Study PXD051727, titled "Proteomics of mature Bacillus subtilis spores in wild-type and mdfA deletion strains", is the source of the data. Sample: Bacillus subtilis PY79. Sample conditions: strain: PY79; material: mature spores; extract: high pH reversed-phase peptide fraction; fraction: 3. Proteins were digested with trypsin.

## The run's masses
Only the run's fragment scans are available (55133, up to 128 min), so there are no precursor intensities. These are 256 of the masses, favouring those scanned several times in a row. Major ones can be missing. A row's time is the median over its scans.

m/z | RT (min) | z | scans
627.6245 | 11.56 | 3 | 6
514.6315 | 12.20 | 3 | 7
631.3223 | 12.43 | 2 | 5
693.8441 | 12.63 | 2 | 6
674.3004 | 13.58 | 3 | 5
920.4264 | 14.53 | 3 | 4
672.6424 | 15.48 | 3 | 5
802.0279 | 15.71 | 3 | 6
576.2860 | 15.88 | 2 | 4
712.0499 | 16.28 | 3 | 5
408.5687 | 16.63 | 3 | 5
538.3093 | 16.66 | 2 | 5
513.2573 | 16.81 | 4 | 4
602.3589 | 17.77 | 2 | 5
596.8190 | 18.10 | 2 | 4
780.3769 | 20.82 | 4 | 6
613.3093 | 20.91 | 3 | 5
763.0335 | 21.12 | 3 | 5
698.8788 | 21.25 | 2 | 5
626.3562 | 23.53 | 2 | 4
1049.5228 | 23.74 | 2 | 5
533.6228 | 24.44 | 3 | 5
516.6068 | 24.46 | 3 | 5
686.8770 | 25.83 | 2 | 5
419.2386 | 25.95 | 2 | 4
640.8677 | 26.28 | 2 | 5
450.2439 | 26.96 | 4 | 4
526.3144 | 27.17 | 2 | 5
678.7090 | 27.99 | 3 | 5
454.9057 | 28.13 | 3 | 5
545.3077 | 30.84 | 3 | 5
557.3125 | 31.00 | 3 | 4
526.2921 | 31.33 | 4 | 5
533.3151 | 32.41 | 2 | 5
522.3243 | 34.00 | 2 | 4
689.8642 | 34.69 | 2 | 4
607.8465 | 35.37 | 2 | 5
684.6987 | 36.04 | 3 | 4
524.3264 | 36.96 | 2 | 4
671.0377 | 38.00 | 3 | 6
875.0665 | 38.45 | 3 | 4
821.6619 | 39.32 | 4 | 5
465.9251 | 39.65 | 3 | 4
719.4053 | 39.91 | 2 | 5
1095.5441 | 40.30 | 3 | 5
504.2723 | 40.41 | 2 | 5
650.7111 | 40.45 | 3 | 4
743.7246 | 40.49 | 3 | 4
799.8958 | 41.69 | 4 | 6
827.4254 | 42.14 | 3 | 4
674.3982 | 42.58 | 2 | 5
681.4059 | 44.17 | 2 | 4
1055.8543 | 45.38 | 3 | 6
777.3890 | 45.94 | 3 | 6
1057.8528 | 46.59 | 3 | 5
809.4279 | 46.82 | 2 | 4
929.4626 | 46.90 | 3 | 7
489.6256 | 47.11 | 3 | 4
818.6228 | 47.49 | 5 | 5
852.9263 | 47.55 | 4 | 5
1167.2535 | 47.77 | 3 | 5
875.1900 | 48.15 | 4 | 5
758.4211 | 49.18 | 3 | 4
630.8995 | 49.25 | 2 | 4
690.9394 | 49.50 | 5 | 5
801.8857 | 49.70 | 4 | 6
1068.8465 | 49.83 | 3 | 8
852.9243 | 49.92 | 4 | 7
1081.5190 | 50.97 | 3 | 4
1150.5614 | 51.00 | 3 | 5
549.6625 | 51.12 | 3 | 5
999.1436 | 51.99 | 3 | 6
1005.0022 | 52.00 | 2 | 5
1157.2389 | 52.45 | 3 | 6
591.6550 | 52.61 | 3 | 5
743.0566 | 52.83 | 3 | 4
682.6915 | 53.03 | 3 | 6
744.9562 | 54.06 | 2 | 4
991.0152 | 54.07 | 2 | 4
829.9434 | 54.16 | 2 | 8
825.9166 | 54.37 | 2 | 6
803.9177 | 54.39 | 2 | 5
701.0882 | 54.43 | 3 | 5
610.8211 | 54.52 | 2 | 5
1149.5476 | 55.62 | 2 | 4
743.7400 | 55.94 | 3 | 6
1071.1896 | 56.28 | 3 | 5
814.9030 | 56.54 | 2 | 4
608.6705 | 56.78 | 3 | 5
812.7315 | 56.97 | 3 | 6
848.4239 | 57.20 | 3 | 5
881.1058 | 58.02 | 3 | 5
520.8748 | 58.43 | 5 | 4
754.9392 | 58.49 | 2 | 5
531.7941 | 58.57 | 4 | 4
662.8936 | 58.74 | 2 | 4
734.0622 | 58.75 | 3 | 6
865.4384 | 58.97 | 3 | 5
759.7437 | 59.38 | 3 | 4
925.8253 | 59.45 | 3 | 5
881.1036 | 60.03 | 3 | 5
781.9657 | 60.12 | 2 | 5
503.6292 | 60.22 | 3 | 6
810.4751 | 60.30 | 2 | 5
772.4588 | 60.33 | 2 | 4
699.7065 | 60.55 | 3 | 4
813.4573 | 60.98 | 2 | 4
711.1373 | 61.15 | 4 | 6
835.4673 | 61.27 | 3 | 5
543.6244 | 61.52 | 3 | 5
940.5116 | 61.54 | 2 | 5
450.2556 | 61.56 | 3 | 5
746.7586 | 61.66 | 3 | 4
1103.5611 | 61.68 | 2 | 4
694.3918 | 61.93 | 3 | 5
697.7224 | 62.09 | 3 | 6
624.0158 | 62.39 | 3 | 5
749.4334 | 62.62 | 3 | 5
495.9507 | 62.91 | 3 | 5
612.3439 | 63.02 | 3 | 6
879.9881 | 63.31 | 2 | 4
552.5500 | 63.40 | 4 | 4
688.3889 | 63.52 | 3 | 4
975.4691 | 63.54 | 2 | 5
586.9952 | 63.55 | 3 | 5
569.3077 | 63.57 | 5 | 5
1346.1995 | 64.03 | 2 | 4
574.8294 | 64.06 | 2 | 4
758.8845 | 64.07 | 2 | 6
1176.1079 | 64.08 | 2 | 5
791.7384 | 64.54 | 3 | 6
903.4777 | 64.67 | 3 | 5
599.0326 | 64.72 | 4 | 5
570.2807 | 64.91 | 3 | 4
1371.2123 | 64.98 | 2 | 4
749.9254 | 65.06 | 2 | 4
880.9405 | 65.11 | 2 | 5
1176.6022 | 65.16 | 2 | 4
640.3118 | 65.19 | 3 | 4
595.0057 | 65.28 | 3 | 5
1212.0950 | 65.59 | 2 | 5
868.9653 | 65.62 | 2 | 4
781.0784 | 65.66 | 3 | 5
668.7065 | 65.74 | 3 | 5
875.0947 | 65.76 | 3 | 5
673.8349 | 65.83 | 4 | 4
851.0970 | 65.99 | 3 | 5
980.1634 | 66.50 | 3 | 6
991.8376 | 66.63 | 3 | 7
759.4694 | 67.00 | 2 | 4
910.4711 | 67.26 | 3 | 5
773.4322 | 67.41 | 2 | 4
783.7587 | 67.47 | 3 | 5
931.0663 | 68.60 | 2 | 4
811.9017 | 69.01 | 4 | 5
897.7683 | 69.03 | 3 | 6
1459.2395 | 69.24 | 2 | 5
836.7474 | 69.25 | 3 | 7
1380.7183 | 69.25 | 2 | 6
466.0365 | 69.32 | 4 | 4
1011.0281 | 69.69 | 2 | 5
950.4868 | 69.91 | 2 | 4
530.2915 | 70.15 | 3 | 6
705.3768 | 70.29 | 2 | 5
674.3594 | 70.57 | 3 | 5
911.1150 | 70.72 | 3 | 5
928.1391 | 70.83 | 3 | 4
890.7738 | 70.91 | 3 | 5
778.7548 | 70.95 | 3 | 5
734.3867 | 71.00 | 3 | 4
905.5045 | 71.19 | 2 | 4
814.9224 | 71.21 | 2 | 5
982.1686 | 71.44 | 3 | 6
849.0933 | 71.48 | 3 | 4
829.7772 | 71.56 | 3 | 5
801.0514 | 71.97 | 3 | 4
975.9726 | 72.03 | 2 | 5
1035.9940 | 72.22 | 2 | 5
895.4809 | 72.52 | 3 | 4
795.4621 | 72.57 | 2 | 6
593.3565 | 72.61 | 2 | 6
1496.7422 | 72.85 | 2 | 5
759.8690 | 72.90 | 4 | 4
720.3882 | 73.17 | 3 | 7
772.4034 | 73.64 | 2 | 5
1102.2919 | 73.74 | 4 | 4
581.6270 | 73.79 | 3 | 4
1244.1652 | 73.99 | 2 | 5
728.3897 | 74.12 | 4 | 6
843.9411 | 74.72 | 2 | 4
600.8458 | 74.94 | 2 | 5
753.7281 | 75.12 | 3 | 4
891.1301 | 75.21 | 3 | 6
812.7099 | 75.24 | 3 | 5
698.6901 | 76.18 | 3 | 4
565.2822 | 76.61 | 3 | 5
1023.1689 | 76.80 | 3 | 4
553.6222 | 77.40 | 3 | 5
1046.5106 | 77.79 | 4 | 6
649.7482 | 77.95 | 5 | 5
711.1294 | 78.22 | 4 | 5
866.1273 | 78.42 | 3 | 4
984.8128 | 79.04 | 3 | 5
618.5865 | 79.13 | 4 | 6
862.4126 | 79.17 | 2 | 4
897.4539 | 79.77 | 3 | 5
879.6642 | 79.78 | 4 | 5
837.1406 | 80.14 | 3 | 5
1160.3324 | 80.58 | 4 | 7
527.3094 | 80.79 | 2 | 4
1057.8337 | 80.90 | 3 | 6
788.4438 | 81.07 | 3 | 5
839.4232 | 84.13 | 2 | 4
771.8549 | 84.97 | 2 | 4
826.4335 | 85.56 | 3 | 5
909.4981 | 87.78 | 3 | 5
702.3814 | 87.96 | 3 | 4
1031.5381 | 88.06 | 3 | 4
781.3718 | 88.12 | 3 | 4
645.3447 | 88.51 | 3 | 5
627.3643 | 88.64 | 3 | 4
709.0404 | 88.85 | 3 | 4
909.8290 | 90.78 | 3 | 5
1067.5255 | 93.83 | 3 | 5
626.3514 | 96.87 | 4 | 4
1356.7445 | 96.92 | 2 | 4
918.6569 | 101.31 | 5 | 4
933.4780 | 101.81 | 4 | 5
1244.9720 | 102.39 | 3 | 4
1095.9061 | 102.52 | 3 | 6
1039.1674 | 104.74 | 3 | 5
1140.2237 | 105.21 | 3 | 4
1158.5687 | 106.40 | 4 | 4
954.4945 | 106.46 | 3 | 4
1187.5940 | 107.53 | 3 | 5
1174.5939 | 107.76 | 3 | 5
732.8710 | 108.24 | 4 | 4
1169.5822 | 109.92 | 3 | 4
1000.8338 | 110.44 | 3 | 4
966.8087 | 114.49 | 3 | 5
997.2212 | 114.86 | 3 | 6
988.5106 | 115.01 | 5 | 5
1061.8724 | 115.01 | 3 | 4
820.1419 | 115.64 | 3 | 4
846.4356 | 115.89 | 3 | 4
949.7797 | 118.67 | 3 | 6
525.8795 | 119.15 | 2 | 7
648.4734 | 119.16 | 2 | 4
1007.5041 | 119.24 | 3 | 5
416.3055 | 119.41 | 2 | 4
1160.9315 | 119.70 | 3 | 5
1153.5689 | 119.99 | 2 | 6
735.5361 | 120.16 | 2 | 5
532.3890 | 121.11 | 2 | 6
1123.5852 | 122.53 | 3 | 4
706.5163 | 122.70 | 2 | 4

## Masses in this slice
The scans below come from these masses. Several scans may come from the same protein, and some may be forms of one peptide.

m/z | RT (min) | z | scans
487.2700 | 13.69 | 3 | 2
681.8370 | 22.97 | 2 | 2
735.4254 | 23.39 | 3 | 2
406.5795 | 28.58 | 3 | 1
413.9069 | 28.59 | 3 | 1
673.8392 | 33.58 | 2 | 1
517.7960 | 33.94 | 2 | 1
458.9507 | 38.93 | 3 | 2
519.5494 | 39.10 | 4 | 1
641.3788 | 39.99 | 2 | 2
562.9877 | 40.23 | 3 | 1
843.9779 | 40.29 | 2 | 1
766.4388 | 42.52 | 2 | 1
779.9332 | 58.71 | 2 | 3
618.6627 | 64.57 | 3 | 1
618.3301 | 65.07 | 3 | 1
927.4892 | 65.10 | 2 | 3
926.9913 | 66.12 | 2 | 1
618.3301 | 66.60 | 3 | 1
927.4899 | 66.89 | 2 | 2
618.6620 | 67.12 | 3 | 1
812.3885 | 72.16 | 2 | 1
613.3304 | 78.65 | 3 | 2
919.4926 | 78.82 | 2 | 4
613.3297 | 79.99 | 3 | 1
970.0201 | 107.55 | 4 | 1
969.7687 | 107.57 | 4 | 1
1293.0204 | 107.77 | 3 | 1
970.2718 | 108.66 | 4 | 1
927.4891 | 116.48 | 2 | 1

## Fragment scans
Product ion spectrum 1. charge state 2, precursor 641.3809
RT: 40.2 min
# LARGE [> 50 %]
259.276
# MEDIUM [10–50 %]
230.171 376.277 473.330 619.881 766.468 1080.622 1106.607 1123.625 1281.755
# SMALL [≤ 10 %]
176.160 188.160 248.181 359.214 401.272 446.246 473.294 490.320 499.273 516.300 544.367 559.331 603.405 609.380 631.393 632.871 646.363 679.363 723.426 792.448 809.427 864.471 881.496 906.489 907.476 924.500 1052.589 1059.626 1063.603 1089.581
Labelled peaks: {"cleaved tag": 230.17, "b_1": 359.21, "y_1": 376.28, "b_2": 446.25, "y_2": 473.33, "b_3": 559.33, "precursor-17^2": 632.87, "b_4": 646.36, "y_4": 723.43, "b_5": 809.43, "precursor": 1281.76}
Peptide call: [+229.1629]-ESISYPK[+229.1629]
ID confidence: highly likely, 90%

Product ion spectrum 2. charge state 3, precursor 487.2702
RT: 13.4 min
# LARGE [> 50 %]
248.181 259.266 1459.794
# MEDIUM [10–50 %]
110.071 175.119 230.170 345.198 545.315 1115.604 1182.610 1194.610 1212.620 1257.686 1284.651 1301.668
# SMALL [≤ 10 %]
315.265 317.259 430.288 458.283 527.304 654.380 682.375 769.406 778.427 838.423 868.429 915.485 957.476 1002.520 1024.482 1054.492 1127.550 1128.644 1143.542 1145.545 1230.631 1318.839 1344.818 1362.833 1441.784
Labelled peaks: no assignments
Peptide call: unassigned

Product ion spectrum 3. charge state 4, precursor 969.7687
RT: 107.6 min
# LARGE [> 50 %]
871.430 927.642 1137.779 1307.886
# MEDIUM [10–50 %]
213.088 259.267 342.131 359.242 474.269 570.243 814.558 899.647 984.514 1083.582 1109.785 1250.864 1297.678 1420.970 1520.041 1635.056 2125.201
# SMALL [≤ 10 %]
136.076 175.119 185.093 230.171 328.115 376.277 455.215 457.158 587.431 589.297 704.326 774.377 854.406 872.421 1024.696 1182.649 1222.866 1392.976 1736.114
Labelled peaks: {"y_1": 175.12, "internal-DP-28": 185.09, "internal-DP": 213.09, "cleaved tag": 230.17, "internal-DPD": 328.12, "internal-PDE": 342.13, "y_3": 359.24, "internal-PDEI": 455.22, "internal-DPDE": 457.16, "y_4": 474.27, "internal-PDEID": 570.24, "b_1": 587.43, "y_5": 589.30, "y_7": 774.38, "b_3": 814.56, "y_8-17": 854.41, "y_8": 871.43, "a_4": 899.65, "b_4": 927.64, "y_9": 984.51, "b_5": 1024.70, "y_10": 1083.58, "a_6": 1109.79, "b_6": 1137.78, "y_11": 1182.65, "a_7": 1222.87, "b_7": 1250.86, "y_12": 1297.68, "b_8": 1307.89, "a_9": 1392.98, "b_9": 1420.97, "b_10": 1520.04, "b_11": 1635.06, "b_12": 1736.11, "b_15": 2125.20}
Peptide call: [+229.1629]-K[+229.1629]LNIPIIGIVDTNC[+57.0215]DPDEIDVVIPANDDAIR
ID confidence: highly likely, 90%

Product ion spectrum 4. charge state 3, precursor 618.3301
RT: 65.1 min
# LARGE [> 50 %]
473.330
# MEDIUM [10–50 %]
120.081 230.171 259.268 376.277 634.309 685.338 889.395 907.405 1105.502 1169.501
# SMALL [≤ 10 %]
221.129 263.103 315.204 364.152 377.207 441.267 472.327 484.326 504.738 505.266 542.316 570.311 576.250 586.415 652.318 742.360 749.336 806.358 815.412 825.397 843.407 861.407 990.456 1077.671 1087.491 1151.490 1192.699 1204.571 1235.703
Labelled peaks: {"immonium F": 120.08, "cleaved tag": 230.17, "internal-FD": 263.10, "internal-TFD": 364.15, "y_1": 376.28, "b_1": 377.21, "b_2-64": 441.27, "y_2": 473.33, "b_2": 505.27, "b_3-64": 570.31, "y_3": 586.42, "b_3": 634.31, "b_6-17": 889.40, "b_8-17": 1151.49}
Peptide call: [+229.1629]-M[+15.9949]QENGTFDVLPK[+229.1629]
ID confidence: highly likely, 90%

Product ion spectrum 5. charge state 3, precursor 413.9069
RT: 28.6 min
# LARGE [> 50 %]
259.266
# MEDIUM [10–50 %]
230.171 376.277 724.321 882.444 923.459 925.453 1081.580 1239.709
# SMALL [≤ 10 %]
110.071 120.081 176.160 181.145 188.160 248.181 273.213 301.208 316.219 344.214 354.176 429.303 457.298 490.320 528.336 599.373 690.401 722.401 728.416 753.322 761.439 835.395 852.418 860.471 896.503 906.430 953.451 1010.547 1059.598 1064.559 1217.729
Labelled peaks: {"cleaved tag": 230.17, "a_1": 316.22, "b_1": 344.21, "y_1": 376.28, "a_2": 429.30, "b_2": 457.30, "y_3": 490.32, "b_3": 528.34, "b_4": 599.37, "y_7": 896.50, "precursor": 1239.71}
Peptide call: [+229.1629]-NLAAEGGK[+229.1629] with a sodium ion in place of a proton (+21.982 Da) (unlocalised)
ID confidence: about even, 40%

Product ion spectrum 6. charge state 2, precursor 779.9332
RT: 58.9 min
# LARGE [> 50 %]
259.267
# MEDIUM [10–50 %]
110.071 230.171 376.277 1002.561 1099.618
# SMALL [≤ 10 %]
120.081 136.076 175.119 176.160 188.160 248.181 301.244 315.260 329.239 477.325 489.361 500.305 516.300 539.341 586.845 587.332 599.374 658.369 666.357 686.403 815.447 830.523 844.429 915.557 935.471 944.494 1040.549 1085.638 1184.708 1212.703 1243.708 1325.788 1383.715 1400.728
Labelled peaks: {"immonium F": 120.08, "immonium Y": 136.08, "cleaved tag": 230.17, "a_1": 301.24, "b_1": 329.24, "y_1": 376.28, "y_2": 477.33, "b_3": 587.33, "b_4": 658.37, "b_6": 935.47}
Peptide call: [+229.1629]-VEEAYNFTK[+229.1629]
ID confidence: highly likely, 90%

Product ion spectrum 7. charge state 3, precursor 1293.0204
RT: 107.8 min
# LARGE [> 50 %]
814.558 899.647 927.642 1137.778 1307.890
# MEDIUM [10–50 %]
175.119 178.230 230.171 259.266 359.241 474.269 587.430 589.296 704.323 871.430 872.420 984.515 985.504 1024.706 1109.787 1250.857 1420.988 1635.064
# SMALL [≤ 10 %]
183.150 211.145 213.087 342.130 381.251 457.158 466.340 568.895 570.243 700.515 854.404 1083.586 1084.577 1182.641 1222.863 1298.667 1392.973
Labelled peaks: {"y_1": 175.12, "internal-IP-28": 183.15, "internal-IP": 211.15, "internal-DP": 213.09, "cleaved tag": 230.17, "internal-PDE": 342.13, "y_3": 359.24, "internal-PIIG": 381.25, "internal-DPDE": 457.16, "y_4": 474.27, "internal-PDEID": 570.24, "b_1": 587.43, "y_5": 589.30, "b_2": 700.52, "y_6": 704.32, "b_3": 814.56, "y_8-18": 854.40, "y_8": 872.42, "a_4": 899.65, "b_4": 927.64, "y_9": 985.50, "b_5": 1024.71, "y_10": 1084.58, "a_6": 1109.79, "b_6": 1137.78, "a_7": 1222.86, "b_7": 1250.86, "y_12": 1298.67, "b_8": 1307.89, "a_9": 1392.97, "b_9": 1420.99, "b_11": 1635.06}
Peptide call: [+229.1629]-K[+229.1629]LNIPIIGIVDTNC[+57.0215]DPDEIDVVIPAN[+0.9840]DDAIR
ID confidence: about even, 45%
Lower-ranked matches: [+229.1629]-K[+229.1629]LNIPIIGIVDTN[+0.9840]C[+57.0215]DPDEIDVVIPANDDAIR (less likely, 25%); [+229.1629]-K[+229.1629]LNIPIIGIVDTNC[+57.0215]DPDEIDVVIPANDDAIR as its M+1 isotope (less likely, 10%)

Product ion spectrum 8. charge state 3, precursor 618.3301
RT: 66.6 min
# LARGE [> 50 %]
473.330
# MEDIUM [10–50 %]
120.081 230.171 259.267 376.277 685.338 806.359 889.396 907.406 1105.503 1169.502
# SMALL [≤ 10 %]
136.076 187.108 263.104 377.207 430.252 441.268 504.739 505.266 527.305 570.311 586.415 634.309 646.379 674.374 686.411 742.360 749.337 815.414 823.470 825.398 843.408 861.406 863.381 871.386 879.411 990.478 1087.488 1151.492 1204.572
Same precursor as scan 4, but 2 min later. Recurring here: that scan's b_1, b_2, b_3, y_1, y_2 and y_3.
Labelled peaks: {"immonium F": 120.08, "cleaved tag": 230.17, "internal-FD": 263.10, "y_1": 376.28, "b_1": 377.21, "b_2-64": 441.27, "y_2": 473.33, "b_2": 505.27, "b_3-64": 570.31, "y_3": 586.42, "b_3": 634.31, "b_6-17": 889.40, "b_8-17": 1151.49}
Peptide call: [+229.1629]-M[+15.9949]QENGTFDVLPK[+229.1629]
ID confidence: highly likely, 90%

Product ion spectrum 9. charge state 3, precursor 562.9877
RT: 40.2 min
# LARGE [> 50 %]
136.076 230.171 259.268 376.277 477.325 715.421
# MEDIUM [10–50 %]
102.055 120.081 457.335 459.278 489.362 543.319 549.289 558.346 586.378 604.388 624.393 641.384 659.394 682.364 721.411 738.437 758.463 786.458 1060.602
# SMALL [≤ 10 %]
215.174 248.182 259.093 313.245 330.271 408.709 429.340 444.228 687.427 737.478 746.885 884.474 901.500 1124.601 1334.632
Against scan 6, this peptide measures about 128.09 Da heavier. Recurring here: scan 6's y_1 and y_2. Shifted by that mass: scan 6's b_1 to 457.34 (b_2 here), b_3 to 715.42 (b_4 here), b_4 to 786.46 (b_5 here).
Labelled peaks: {"immonium E": 102.06, "immonium F": 120.08, "immonium Y": 136.08, "cleaved tag": 230.17, "internal-EE": 259.09, "a_1": 330.27, "y_1": 376.28, "a_2": 429.34, "b_2": 457.34, "y_2": 477.33, "b_3": 586.38, "y_3": 624.39, "a_4": 687.43, "b_4": 715.42, "y_4-17": 721.41, "y_4": 738.44, "a_5": 758.46, "b_5": 786.46, "y_5-17": 884.47, "y_5": 901.50}
Peptide call: K[+229.1629]VEEAYNFTK[+229.1629]
ID confidence: highly likely, 95%

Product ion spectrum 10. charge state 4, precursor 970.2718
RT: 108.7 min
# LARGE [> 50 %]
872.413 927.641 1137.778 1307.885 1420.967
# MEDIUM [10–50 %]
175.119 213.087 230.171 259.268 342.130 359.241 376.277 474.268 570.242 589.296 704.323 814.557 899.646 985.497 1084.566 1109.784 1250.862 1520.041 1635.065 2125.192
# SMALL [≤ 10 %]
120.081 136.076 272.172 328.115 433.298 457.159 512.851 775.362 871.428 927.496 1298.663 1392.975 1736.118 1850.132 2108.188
Labelled peaks: {"y_1": 175.12, "internal-DP": 213.09, "cleaved tag": 230.17, "internal-DPD": 328.12, "internal-PDE": 342.13, "y_3": 359.24, "internal-DPDE": 457.16, "y_4": 474.27, "b_5^2": 512.85, "internal-PDEID": 570.24, "y_5": 589.30, "y_6": 704.32, "y_7": 775.36, "b_3": 814.56, "y_8": 872.41, "a_4": 899.65, "b_4": 927.64, "y_9": 985.50, "y_10": 1084.57, "a_6": 1109.78, "b_6": 1137.78, "b_7": 1250.86, "y_12": 1298.66, "b_8": 1307.89, "a_9": 1392.98, "b_9": 1420.97, "b_10": 1520.04, "b_11": 1635.07, "b_12": 1736.12, "b_15-17": 2108.19}
Peptide call: [+229.1629]-K[+229.1629]LNIPIIGIVDTNC[+57.0215]DPDEIDVVIPAN[+0.9840]DDAIR as its M+1 isotope
ID confidence: more likely than not, 80%
Lower-ranked matches: [+229.1629]-K[+229.1629]LNIPIIGIVDTN[+0.9840]C[+57.0215]DPDEIDVVIPAN[+0.9840]DDAIR (less likely, 5%)
The extra dalton could be deamidation or an isotope peak.

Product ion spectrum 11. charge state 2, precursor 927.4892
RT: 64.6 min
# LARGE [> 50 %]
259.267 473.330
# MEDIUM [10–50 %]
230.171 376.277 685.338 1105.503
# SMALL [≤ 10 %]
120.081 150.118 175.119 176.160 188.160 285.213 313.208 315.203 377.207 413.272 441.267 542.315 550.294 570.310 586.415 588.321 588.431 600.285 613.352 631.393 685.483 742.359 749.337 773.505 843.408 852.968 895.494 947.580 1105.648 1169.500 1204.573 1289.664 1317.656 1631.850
Relative to scan 4, this peptide measures about 1.00 Da heavier. Recurring here: scan 4's b_1, y_1, y_2 and y_3.
Labelled peaks: {"immonium F": 120.08, "cleaved tag": 230.17, "y_1": 376.28, "b_1": 377.21, "b_2-64": 441.27, "y_2": 473.33, "b_3-64": 570.31, "y_3": 586.42, "b_4-64": 685.34, "y_4": 685.48, "b_5-64": 742.36, "b_4": 749.34, "b_6-64": 843.41, "precursor-64^2": 895.49, "y_6": 947.58, "b_8-64": 1105.50, "y_8": 1105.65, "b_8": 1169.50, "b_9-64": 1204.57, "b_10-64": 1317.66}
Peptide call: [+229.1629]-M[+15.9949]QEN[+0.9840]GTFDVLPK[+229.1629]
ID confidence: highly likely, 95%

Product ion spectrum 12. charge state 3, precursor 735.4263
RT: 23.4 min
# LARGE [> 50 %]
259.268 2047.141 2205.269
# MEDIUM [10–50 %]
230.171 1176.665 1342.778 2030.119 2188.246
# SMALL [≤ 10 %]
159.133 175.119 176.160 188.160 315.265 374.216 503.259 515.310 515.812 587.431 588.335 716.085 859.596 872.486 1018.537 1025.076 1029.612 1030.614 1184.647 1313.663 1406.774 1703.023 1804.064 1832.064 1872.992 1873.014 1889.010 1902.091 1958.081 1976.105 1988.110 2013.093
Labelled peaks: {"y_1": 175.12, "cleaved tag": 230.17, "y_3": 374.22, "y_4": 503.26, "b_5^2": 515.31, "b_1": 587.43, "y_8^2": 588.34, "b_5": 1029.61, "b_11": 1902.09}
Peptide call: [+229.1629]-K[+229.1629]QAQDSVK[+229.1629]EEAQR
ID confidence: highly likely, 90%

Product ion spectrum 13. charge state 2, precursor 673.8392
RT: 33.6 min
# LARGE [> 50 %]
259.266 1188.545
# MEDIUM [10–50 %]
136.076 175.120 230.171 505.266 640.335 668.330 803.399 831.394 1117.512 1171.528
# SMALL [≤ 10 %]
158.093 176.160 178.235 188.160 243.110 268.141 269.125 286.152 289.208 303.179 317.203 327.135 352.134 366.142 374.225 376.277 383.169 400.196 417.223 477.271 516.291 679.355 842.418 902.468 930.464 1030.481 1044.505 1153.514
Labelled peaks: {"immonium Y": 136.08, "y_1-17": 158.09, "y_1": 175.12, "cleaved tag": 230.17, "internal-NQ": 243.11, "y_2-17": 286.15, "a_1": 289.21, "y_2": 303.18, "b_1": 317.20, "internal-YY": 327.14, "internal-GMY": 352.13, "b_2": 374.23, "y_3-17": 400.20, "y_3": 417.22, "a_3": 477.27, "b_3": 505.27, "y_4": 516.29, "a_4": 640.34, "b_4": 668.33, "y_5": 679.36, "a_5": 803.40, "b_5": 831.39, "y_6": 842.42, "a_6": 902.47, "b_6": 930.46, "y_8": 1030.48, "b_7": 1044.51}
Peptide call: [+229.1629]-SGMYYVNQR
ID confidence: almost certain, 99%

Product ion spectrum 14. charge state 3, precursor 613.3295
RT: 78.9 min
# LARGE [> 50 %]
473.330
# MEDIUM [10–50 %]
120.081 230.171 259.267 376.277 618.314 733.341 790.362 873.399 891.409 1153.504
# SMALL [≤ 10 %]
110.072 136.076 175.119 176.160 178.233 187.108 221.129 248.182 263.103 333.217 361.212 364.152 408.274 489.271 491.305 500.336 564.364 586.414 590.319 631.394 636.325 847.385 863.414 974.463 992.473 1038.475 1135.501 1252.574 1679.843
Compared with scan 11, this peptide measures about 16.00 Da lighter. Shared peaks include that scan's y_1, y_2 and y_3. Moved by the same mass: that scan's b_1 to 361.21, b_4 to 733.34, b_8 to 1153.50.
Labelled peaks: {"immonium F": 120.08, "cleaved tag": 230.17, "internal-FD": 263.10, "a_1": 333.22, "b_1": 361.21, "internal-TFD": 364.15, "y_1": 376.28, "y_2": 473.33, "b_2": 489.27, "y_3": 586.41, "a_3": 590.32, "b_3": 618.31, "b_4": 733.34, "b_5": 790.36, "a_6": 863.41, "b_6-18": 873.40, "b_6": 891.41, "b_7": 1038.48, "b_8-18": 1135.50, "b_8": 1153.50, "b_9": 1252.57}
Peptide call: [+229.1629]-MQEN[+0.9840]GTFDVLPK[+229.1629]
ID confidence: almost certain, 99%

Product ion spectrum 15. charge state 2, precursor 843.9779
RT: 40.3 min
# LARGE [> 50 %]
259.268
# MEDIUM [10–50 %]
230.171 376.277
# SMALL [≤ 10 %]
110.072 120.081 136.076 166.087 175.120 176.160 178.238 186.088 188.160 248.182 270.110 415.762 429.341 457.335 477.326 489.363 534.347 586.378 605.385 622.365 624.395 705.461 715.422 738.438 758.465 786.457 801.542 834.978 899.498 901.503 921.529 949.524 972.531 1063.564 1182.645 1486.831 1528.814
The same neutral mass as scan 9, at another charge and at about the same time. Recurring here: that scan's b_3, b_4, b_5, y_1, y_2, y_3, y_4 and y_5.
Labelled peaks: {"immonium F": 120.08, "immonium Y": 136.08, "cleaved tag": 230.17, "y_1": 376.28, "a_2": 429.34, "b_2": 457.34, "y_2": 477.33, "b_3": 586.38, "y_3": 624.40, "b_4": 715.42, "y_4": 738.44, "a_5": 758.47, "b_5": 786.46, "precursor-18^2": 834.98, "y_5": 901.50, "a_6": 921.53, "b_6": 949.52, "y_6": 972.53, "b_7": 1063.56}
Peptide call: K[+229.1629]VEEAYNFTK[+229.1629]
ID confidence: more likely than not, 75%
Lower-ranked matches: [+229.1629]-KVEEAYNFTK[+229.1629] (less likely, 20%)
Too few site-determining ions to place the modification firmly.

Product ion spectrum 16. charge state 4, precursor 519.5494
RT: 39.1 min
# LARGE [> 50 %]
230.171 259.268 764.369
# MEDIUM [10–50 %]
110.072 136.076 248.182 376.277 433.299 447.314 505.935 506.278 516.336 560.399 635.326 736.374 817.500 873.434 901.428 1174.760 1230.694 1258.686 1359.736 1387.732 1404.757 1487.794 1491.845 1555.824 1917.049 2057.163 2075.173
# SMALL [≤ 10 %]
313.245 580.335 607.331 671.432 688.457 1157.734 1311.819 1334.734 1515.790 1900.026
Labelled peaks: {"immonium H": 110.07, "cleaved tag": 230.17, "y_1": 376.28, "y_2": 447.31, "b_8^3": 505.94, "b_2": 506.28, "y_3": 560.40, "a_3": 607.33, "b_3": 635.33, "y_4-17": 671.43, "y_4": 688.46, "a_4": 736.37, "b_4": 764.37, "y_5": 817.50, "a_5": 873.43, "b_5": 901.43, "y_6-17": 1157.73, "y_6": 1174.76, "a_6": 1230.69, "b_6": 1258.69, "y_7": 1311.82, "a_7": 1359.74, "b_7": 1387.73, "a_8": 1487.79, "b_8": 1515.79, "precursor": 2075.17}
Peptide call: [+229.1629]-FEEEHK[+229.1629]EQLAK[+229.1629]
ID confidence: almost certain, 99%

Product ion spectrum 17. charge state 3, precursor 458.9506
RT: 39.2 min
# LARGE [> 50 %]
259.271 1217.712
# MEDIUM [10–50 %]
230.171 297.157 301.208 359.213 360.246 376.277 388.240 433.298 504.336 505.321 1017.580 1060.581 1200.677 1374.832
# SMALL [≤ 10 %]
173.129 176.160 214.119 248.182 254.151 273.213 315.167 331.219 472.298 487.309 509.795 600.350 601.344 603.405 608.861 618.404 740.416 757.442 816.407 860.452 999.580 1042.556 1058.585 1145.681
Labelled peaks: {"cleaved tag": 230.17, "a_1": 331.22, "b_1": 359.21, "y_1": 376.28, "b_2": 472.30, "y_2-18": 487.31, "y_2": 505.32, "b_3": 601.34, "y_3": 618.40, "b_4-17": 740.42, "b_4": 757.44, "precursor": 1374.83}
Peptide call: [+229.1629]-ELERLEK[+229.1629]
ID confidence: highly likely, 90%

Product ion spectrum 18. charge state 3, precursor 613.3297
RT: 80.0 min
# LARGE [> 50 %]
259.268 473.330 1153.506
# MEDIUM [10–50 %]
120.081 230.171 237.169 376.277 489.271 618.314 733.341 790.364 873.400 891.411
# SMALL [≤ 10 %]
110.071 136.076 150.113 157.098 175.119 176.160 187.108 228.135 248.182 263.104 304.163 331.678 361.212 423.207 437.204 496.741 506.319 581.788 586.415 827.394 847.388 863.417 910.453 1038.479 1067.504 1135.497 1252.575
Same precursor as scan 14. Shared peaks include scan 14's b_5, b_6, b_7, b_8, b_9, y_1, y_2 and y_3.
Labelled peaks: {"immonium F": 120.08, "cleaved tag": 230.17, "y_2^2": 237.17, "internal-FD": 263.10, "b_1": 361.21, "y_1": 376.28, "y_2": 473.33, "b_2": 489.27, "y_3": 586.42, "b_3": 618.31, "b_4": 733.34, "b_5": 790.36, "a_6": 863.42, "b_6-18": 873.40, "b_6": 891.41, "b_7": 1038.48, "b_8-18": 1135.50, "b_8": 1153.51, "b_9": 1252.58}
Peptide call: [+229.1629]-MQEN[+0.9840]GTFDVLPK[+229.1629]
ID confidence: almost certain, 99%

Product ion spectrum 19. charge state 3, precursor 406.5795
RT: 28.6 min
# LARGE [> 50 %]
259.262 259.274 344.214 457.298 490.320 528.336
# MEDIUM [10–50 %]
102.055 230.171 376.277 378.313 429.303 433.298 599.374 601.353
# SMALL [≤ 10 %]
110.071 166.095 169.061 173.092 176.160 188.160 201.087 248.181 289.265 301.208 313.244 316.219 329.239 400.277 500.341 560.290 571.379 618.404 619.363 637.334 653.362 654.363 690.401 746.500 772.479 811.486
Labelled peaks: {"immonium E": 102.06, "internal-AE-28": 173.09, "internal-AE": 201.09, "cleaved tag": 230.17, "a_1": 316.22, "b_1": 344.21, "y_1": 376.28, "a_2": 429.30, "y_2": 433.30, "b_2": 457.30, "y_3": 490.32, "a_3": 500.34, "b_3": 528.34, "a_4": 571.38, "b_4": 599.37, "y_4-18": 601.35, "y_4": 619.36, "y_5": 690.40}
Peptide call: [+229.1629]-NLAAEGGK[+229.1629]
ID confidence: almost certain, 99%

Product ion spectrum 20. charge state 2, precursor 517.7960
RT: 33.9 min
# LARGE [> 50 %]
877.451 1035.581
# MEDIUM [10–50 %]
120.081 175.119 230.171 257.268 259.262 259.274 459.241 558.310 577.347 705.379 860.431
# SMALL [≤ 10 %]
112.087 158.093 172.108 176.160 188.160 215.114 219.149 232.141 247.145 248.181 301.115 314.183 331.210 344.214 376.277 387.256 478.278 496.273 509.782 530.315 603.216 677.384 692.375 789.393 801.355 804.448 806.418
Labelled peaks: no assignments
Peptide call: unassigned

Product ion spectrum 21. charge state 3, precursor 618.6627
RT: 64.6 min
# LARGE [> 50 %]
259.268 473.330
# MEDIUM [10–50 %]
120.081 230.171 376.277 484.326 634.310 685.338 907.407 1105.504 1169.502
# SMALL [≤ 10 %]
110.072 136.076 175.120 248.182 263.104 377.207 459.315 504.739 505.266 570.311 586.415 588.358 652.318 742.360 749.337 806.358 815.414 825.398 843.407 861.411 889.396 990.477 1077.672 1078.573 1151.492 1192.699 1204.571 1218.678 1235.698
The same neutral mass as scan 11, at another charge and at about the same time. The peaks in common include that scan's b_1, b_4, b_8, y_1, y_2 and y_3.
Labelled peaks: {"immonium F": 120.08, "cleaved tag": 230.17, "internal-FD": 263.10, "y_1": 376.28, "b_1": 377.21, "y_2": 473.33, "b_2": 505.27, "b_3-64": 570.31, "y_3": 586.42, "b_3": 634.31, "b_4-64": 685.34, "b_5-64": 742.36, "b_4": 749.34, "b_5": 806.36, "b_6-64": 843.41, "b_6-18": 889.40, "b_6": 907.41, "b_7-64": 990.48, "b_8-64": 1105.50, "b_8-18": 1151.49, "b_8": 1169.50, "b_9-64": 1204.57}
Peptide call: [+229.1629]-M[+15.9949]QEN[+0.9840]GTFDVLPK[+229.1629]
ID confidence: almost certain, 99%

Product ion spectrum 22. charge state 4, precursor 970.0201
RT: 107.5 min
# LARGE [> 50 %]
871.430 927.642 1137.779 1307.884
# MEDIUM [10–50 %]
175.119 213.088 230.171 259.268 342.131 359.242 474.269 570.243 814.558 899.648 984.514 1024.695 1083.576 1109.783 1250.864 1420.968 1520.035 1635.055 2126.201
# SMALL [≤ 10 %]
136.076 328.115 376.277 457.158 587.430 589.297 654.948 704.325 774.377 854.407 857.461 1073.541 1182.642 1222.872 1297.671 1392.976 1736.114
Compared with scan 3, this peptide measures about 1.01 Da heavier. Shared peaks include that scan's y_4, y_5, y_7, y_8, y_9, y_10, y_11 and y_12. Moved by the same mass: that scan's b_15 to 2126.20.
Labelled peaks: {"y_1": 175.12, "internal-DP": 213.09, "cleaved tag": 230.17, "internal-DPD": 328.12, "internal-PDE": 342.13, "y_3": 359.24, "internal-DPDE": 457.16, "y_4": 474.27, "internal-PDEID": 570.24, "b_1": 587.43, "y_5": 589.30, "y_7": 774.38, "b_3": 814.56, "y_8-17": 854.41, "y_8": 871.43, "a_4": 899.65, "b_4": 927.64, "y_9": 984.51, "b_5": 1024.70, "y_10": 1083.58, "a_6": 1109.78, "b_6": 1137.78, "y_11": 1182.64, "a_7": 1222.87, "b_7": 1250.86, "y_12": 1297.67, "b_8": 1307.88, "a_9": 1392.98, "b_9": 1420.97, "b_10": 1520.04, "b_11": 1635.06, "b_12": 1736.11, "b_15": 2126.20}
Peptide call: [+229.1629]-K[+229.1629]LNIPIIGIVDTN[+0.9840]C[+57.0215]DPDEIDVVIPANDDAIR
ID confidence: highly likely, 85%
Lower-ranked matches: [+229.1629]-K[+229.1629]LNIPIIGIVDTNC[+57.0215]DPDEIDVVIPANDDAIR as its M+1 isotope (less likely, 5%)
The extra dalton could be deamidation or an isotope peak.

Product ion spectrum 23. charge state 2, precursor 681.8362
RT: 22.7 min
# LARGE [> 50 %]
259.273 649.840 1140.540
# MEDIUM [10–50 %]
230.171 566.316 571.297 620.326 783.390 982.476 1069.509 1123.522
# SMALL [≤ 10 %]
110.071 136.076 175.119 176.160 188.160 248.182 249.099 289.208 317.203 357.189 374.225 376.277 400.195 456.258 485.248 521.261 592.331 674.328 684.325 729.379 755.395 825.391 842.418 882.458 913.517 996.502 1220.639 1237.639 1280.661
Against scan 13, this peptide measures about 15.99 Da heavier. Shared peaks include scan 13's b_1, b_2, y_1 and y_6. Moved by the same mass: scan 13's b_3 to 521.26, b_4 to 684.33.
Labelled peaks: {"immonium Y": 136.08, "y_1": 175.12, "cleaved tag": 230.17, "a_1": 289.21, "b_1": 317.20, "b_2": 374.23, "y_3-17": 400.20, "b_3": 521.26, "b_4-64": 620.33, "precursor-64^2": 649.84, "b_4": 684.33, "b_5-64": 783.39, "y_6-17": 825.39, "y_6": 842.42, "b_6-64": 882.46, "y_8-64": 982.48, "b_7-64": 996.50}
Peptide call: [+229.1629]-SGM[+15.9949]YYVNQR
ID confidence: highly likely, 90%

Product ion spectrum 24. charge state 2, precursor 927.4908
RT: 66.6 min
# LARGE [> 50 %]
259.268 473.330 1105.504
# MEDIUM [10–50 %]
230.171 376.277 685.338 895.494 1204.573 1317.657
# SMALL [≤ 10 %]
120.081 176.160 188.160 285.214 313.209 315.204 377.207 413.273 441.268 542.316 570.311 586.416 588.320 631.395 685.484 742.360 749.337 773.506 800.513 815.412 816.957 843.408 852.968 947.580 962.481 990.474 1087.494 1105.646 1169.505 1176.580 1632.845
The same neutral mass as scan 21, at another charge, but 2 min later. The peaks in common include that scan's b_1, b_4, b_8, y_1, y_2 and y_3.
Labelled peaks: {"immonium F": 120.08, "cleaved tag": 230.17, "y_1": 376.28, "b_1": 377.21, "b_2-64": 441.27, "y_2": 473.33, "b_3-64": 570.31, "y_3": 586.42, "b_4-64": 685.34, "y_4": 685.48, "b_5-64": 742.36, "b_4": 749.34, "y_5": 800.51, "b_6-64": 843.41, "precursor-64^2": 895.49, "y_6": 947.58, "b_7-64": 990.47, "b_8-64": 1105.50, "y_8": 1105.65, "b_8": 1169.51, "b_9-64": 1204.57, "b_10-64": 1317.66}
Peptide call: [+229.1629]-M[+15.9949]QEN[+0.9840]GTFDVLPK[+229.1629]
ID confidence: highly likely, 95%

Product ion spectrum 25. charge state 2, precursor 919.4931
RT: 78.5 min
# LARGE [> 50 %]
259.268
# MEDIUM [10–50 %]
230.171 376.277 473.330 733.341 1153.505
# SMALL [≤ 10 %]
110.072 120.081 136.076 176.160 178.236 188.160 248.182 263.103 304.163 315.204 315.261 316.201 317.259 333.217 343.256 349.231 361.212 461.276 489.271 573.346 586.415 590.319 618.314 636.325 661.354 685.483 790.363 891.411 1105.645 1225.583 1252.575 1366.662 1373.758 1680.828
The same neutral mass as scan 18, in a different charge state. The peaks in common include that scan's b_4, b_5, b_6, b_8, b_9, y_1, y_2 and y_3.
Labelled peaks: {"immonium F": 120.08, "cleaved tag": 230.17, "internal-FD": 263.10, "a_1": 333.22, "b_1": 361.21, "y_1": 376.28, "a_2": 461.28, "y_2": 473.33, "b_2": 489.27, "y_3": 586.42, "a_3": 590.32, "b_3": 618.31, "y_4": 685.48, "b_4": 733.34, "b_5": 790.36, "b_6": 891.41, "y_8": 1105.65, "b_8": 1153.51, "b_9": 1252.58}
Peptide call: [+229.1629]-MQEN[+0.9840]GTFDVLPK[+229.1629]
ID confidence: almost certain, 99%

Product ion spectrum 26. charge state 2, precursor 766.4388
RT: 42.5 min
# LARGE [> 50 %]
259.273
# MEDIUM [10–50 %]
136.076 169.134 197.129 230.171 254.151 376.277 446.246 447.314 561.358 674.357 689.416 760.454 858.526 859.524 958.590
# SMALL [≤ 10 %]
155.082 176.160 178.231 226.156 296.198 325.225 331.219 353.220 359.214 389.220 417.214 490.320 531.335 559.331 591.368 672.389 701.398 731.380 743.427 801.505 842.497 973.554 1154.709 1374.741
Labelled peaks: {"cleaved tag": 230.17, "a_1": 331.22, "b_1": 359.21, "y_1": 376.28, "b_2": 446.25, "y_2": 490.32, "a_3": 531.34, "b_3": 559.33, "y_3": 591.37, "b_4": 674.36, "b_5": 731.38, "y_5": 801.51, "y_6": 858.53, "y_7": 973.55}
Peptide call: [+229.1629]-ESIN[+0.9840]GPITNK[+229.1629]
ID confidence: almost certain, 99%

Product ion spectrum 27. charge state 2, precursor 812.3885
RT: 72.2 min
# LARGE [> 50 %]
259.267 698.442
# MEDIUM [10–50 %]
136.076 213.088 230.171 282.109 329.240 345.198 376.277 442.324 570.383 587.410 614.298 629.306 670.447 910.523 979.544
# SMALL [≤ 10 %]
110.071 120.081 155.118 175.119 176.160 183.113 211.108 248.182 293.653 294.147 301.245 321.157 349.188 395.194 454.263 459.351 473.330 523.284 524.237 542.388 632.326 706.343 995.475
Labelled peaks: {"immonium F": 120.08, "immonium Y": 136.08, "y_1": 175.12, "cleaved tag": 230.17, "y_2-17": 321.16, "b_1": 345.20, "y_5": 629.31, "b_3": 632.33, "b_6": 995.48}
Peptide call: [+229.1629]-DWTFTN[+0.9840]AGYYR
ID confidence: about even, 55%

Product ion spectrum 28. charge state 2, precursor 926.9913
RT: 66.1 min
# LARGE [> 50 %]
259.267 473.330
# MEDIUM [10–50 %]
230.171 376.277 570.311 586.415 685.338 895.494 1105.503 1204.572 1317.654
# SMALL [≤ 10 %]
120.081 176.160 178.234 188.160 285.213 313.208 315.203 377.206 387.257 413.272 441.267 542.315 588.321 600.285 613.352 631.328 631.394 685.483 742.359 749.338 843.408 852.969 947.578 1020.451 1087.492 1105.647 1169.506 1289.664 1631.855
Same neutral mass as scan 4, in a different charge state. Recurring here: that scan's b_1, y_1, y_2 and y_3.
Labelled peaks: {"immonium F": 120.08, "cleaved tag": 230.17, "y_1": 376.28, "b_1": 377.21, "b_2-64": 441.27, "y_2": 473.33, "b_3-64": 570.31, "y_3": 586.42, "y_4": 685.48, "y_6": 947.58, "y_8": 1105.65}
Peptide call: [+229.1629]-M[+15.9949]QENGTFDVLPK[+229.1629]
ID confidence: highly likely, 90%

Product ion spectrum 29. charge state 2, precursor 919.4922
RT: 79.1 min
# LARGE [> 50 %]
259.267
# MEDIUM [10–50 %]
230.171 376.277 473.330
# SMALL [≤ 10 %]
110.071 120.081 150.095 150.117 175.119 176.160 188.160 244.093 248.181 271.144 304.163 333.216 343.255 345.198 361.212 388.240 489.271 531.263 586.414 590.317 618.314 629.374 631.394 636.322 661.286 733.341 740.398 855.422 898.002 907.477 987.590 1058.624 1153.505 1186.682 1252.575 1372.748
Same precursor as scan 25. Shared peaks include that scan's b_2, b_3, b_4, b_8, b_9, y_1, y_2 and y_3.
Labelled peaks: {"immonium F": 120.08, "cleaved tag": 230.17, "a_1": 333.22, "b_1": 361.21, "y_1": 376.28, "y_2": 473.33, "b_2": 489.27, "y_3": 586.41, "a_3": 590.32, "b_3": 618.31, "b_4": 733.34, "b_8": 1153.51, "b_9": 1252.58}
Peptide call: [+229.1629]-MQEN[+0.9840]GTFDVLPK[+229.1629]
ID confidence: almost certain, 99%

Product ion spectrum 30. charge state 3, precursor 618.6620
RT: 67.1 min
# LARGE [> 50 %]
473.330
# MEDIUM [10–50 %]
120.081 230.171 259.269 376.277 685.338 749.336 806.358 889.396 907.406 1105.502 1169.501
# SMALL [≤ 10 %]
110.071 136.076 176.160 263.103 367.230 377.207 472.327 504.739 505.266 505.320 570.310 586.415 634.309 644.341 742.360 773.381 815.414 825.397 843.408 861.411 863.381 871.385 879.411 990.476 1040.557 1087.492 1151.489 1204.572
Same neutral mass as scan 11, at another charge, but 3 min later. Recurring here: that scan's b_1, b_4, b_8, y_1, y_2 and y_3.
Labelled peaks: {"immonium F": 120.08, "cleaved tag": 230.17, "internal-FD": 263.10, "y_1": 376.28, "b_1": 377.21, "y_2": 473.33, "b_2": 505.27, "b_3-64": 570.31, "y_3": 586.42, "b_3": 634.31, "b_4-64": 685.34, "b_5-64": 742.36, "b_4": 749.34, "b_5": 806.36, "b_6-64": 843.41, "a_6": 879.41, "b_6-18": 889.40, "b_6": 907.41, "b_7-64": 990.48, "b_8-64": 1105.50, "b_8-18": 1151.49, "b_8": 1169.50, "b_9-64": 1204.57}
Peptide call: [+229.1629]-M[+15.9949]QEN[+0.9840]GTFDVLPK[+229.1629]
ID confidence: almost certain, 99%

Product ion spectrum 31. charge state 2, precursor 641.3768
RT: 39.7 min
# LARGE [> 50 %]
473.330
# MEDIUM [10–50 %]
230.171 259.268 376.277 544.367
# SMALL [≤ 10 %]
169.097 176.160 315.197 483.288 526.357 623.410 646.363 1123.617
The same precursor as scan 1. The peaks in common include that scan's b_4, y_1 and y_2.
Labelled peaks: {"cleaved tag": 230.17, "y_1": 376.28, "y_2": 473.33, "b_4": 646.36}
Peptide call: [+229.1629]-ESISYPK[+229.1629]
ID confidence: almost certain, 99%

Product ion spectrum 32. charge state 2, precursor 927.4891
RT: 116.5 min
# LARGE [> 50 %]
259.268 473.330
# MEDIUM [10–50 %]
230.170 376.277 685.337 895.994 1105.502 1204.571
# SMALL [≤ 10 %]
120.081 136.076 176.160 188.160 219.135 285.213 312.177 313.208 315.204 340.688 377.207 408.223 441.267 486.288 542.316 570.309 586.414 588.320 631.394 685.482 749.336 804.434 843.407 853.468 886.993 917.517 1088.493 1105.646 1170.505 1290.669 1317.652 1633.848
Same precursor as scan 11, but 52 min later. Shared peaks include scan 11's b_1, b_4, y_1, y_2, y_3, y_4 and y_8.
Labelled peaks: {"immonium F": 120.08, "cleaved tag": 230.17, "y_1": 376.28, "b_1": 377.21, "b_2-64": 441.27, "y_2": 473.33, "b_3-64": 570.31, "y_3": 586.41, "b_4-64": 685.34, "y_4": 685.48, "b_4": 749.34, "b_6-64": 843.41, "b_8-64": 1105.50, "y_8": 1105.65, "b_9-64": 1204.57, "b_10-64": 1317.65}
Peptide call: [+229.1629]-M[+15.9949]QEN[+0.9840]GTFDVLPK[+229.1629]
ID confidence: highly likely, 85%

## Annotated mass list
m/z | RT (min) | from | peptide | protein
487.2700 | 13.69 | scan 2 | unlabelled | -
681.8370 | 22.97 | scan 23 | [+229.1629]-SGM[+15.9949]YYVNQR | rpsB
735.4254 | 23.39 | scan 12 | [+229.1629]-K[+229.1629]QAQDSVK[+229.1629]EEAQR | rpsB
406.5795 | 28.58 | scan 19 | [+229.1629]-NLAAEGGK[+229.1629] | rpsB
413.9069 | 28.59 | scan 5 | [+229.1629]-NLAAEGGK[+229.1629] plus a sodium ion in place of a proton (+21.982 Da), site not determined (only a guess) | rpsB, if the peptide is right
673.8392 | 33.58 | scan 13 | [+229.1629]-SGMYYVNQR | rpsB
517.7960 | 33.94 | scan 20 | unlabelled | -
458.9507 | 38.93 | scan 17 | [+229.1629]-ELERLEK[+229.1629] | rpsB (or a close relative)
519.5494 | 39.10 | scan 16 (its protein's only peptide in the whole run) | [+229.1629]-FEEEHK[+229.1629]EQLAK[+229.1629] | yfnE (rests on one peptide)
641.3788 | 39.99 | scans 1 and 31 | [+229.1629]-ESISYPK[+229.1629] | yfmG
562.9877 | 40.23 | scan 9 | K[+229.1629]VEEAYNFTK[+229.1629] | rpsB
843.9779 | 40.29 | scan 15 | K[+229.1629]VEEAYNFTK[+229.1629] (site uncertain) | rpsB
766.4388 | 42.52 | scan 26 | [+229.1629]-ESIN[+0.9840]GPITNK[+229.1629] | yfmG
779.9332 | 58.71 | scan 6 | [+229.1629]-VEEAYNFTK[+229.1629] | rpsB
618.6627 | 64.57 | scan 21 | [+229.1629]-M[+15.9949]QEN[+0.9840]GTFDVLPK[+229.1629] | rpsB
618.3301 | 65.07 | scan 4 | [+229.1629]-M[+15.9949]QENGTFDVLPK[+229.1629] | rpsB
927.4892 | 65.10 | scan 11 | [+229.1629]-M[+15.9949]QEN[+0.9840]GTFDVLPK[+229.1629] | rpsB
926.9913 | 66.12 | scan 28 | [+229.1629]-M[+15.9949]QENGTFDVLPK[+229.1629] | rpsB
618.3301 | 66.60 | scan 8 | [+229.1629]-M[+15.9949]QENGTFDVLPK[+229.1629] | rpsB
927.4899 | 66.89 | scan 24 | [+229.1629]-M[+15.9949]QEN[+0.9840]GTFDVLPK[+229.1629] | rpsB
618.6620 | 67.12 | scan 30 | [+229.1629]-M[+15.9949]QEN[+0.9840]GTFDVLPK[+229.1629] | rpsB
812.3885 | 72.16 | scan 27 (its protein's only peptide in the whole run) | [+229.1629]-DWTFTN[+0.9840]AGYYR (uncertain) | yvaM, if the peptide is right (rests on one peptide)
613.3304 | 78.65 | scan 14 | [+229.1629]-MQEN[+0.9840]GTFDVLPK[+229.1629] | rpsB
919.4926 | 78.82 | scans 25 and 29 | [+229.1629]-MQEN[+0.9840]GTFDVLPK[+229.1629] | rpsB
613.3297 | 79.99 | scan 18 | [+229.1629]-MQEN[+0.9840]GTFDVLPK[+229.1629] | rpsB
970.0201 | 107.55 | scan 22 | [+229.1629]-K[+229.1629]LNIPIIGIVDTN[+0.9840]C[+57.0215]DPDEIDVVIPANDDAIR | rpsB
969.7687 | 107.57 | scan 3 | [+229.1629]-K[+229.1629]LNIPIIGIVDTNC[+57.0215]DPDEIDVVIPANDDAIR | rpsB
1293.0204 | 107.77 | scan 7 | [+229.1629]-K[+229.1629]LNIPIIGIVDTNC[+57.0215]DPDEIDVVIPAN[+0.9840]DDAIR (modification uncertain) | rpsB
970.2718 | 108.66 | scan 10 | [+229.1629]-K[+229.1629]LNIPIIGIVDTNC[+57.0215]DPDEIDVVIPAN[+0.9840]DDAIR as its M+1 isotope (uncertain) | rpsB
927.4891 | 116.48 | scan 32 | [+229.1629]-M[+15.9949]QEN[+0.9840]GTFDVLPK[+229.1629] | rpsB

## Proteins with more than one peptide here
- Scans 1, 26 and 31: 2 peptides of Uncharacterized protein YfmG (yfmG, O34722). These scans cover residues 134-140 and 475-484 of its 487 residues.
- Scans 3, 4, 6, 7, 8, 9, 10, 11, 12, 13, 14, 15, 17, 18, 19, 21, 22, 23, 24, 25, 28, 29, 30 and 32: 8 peptides of Small ribosomal subunit protein uS2 (rpsB, P21464). These scans cover residues 49-66, 74-95, 120-131, 140-146 and 178-208 of its 246 residues. 1 of the peptides could also come from a close relative. Scan 5 may belong here too.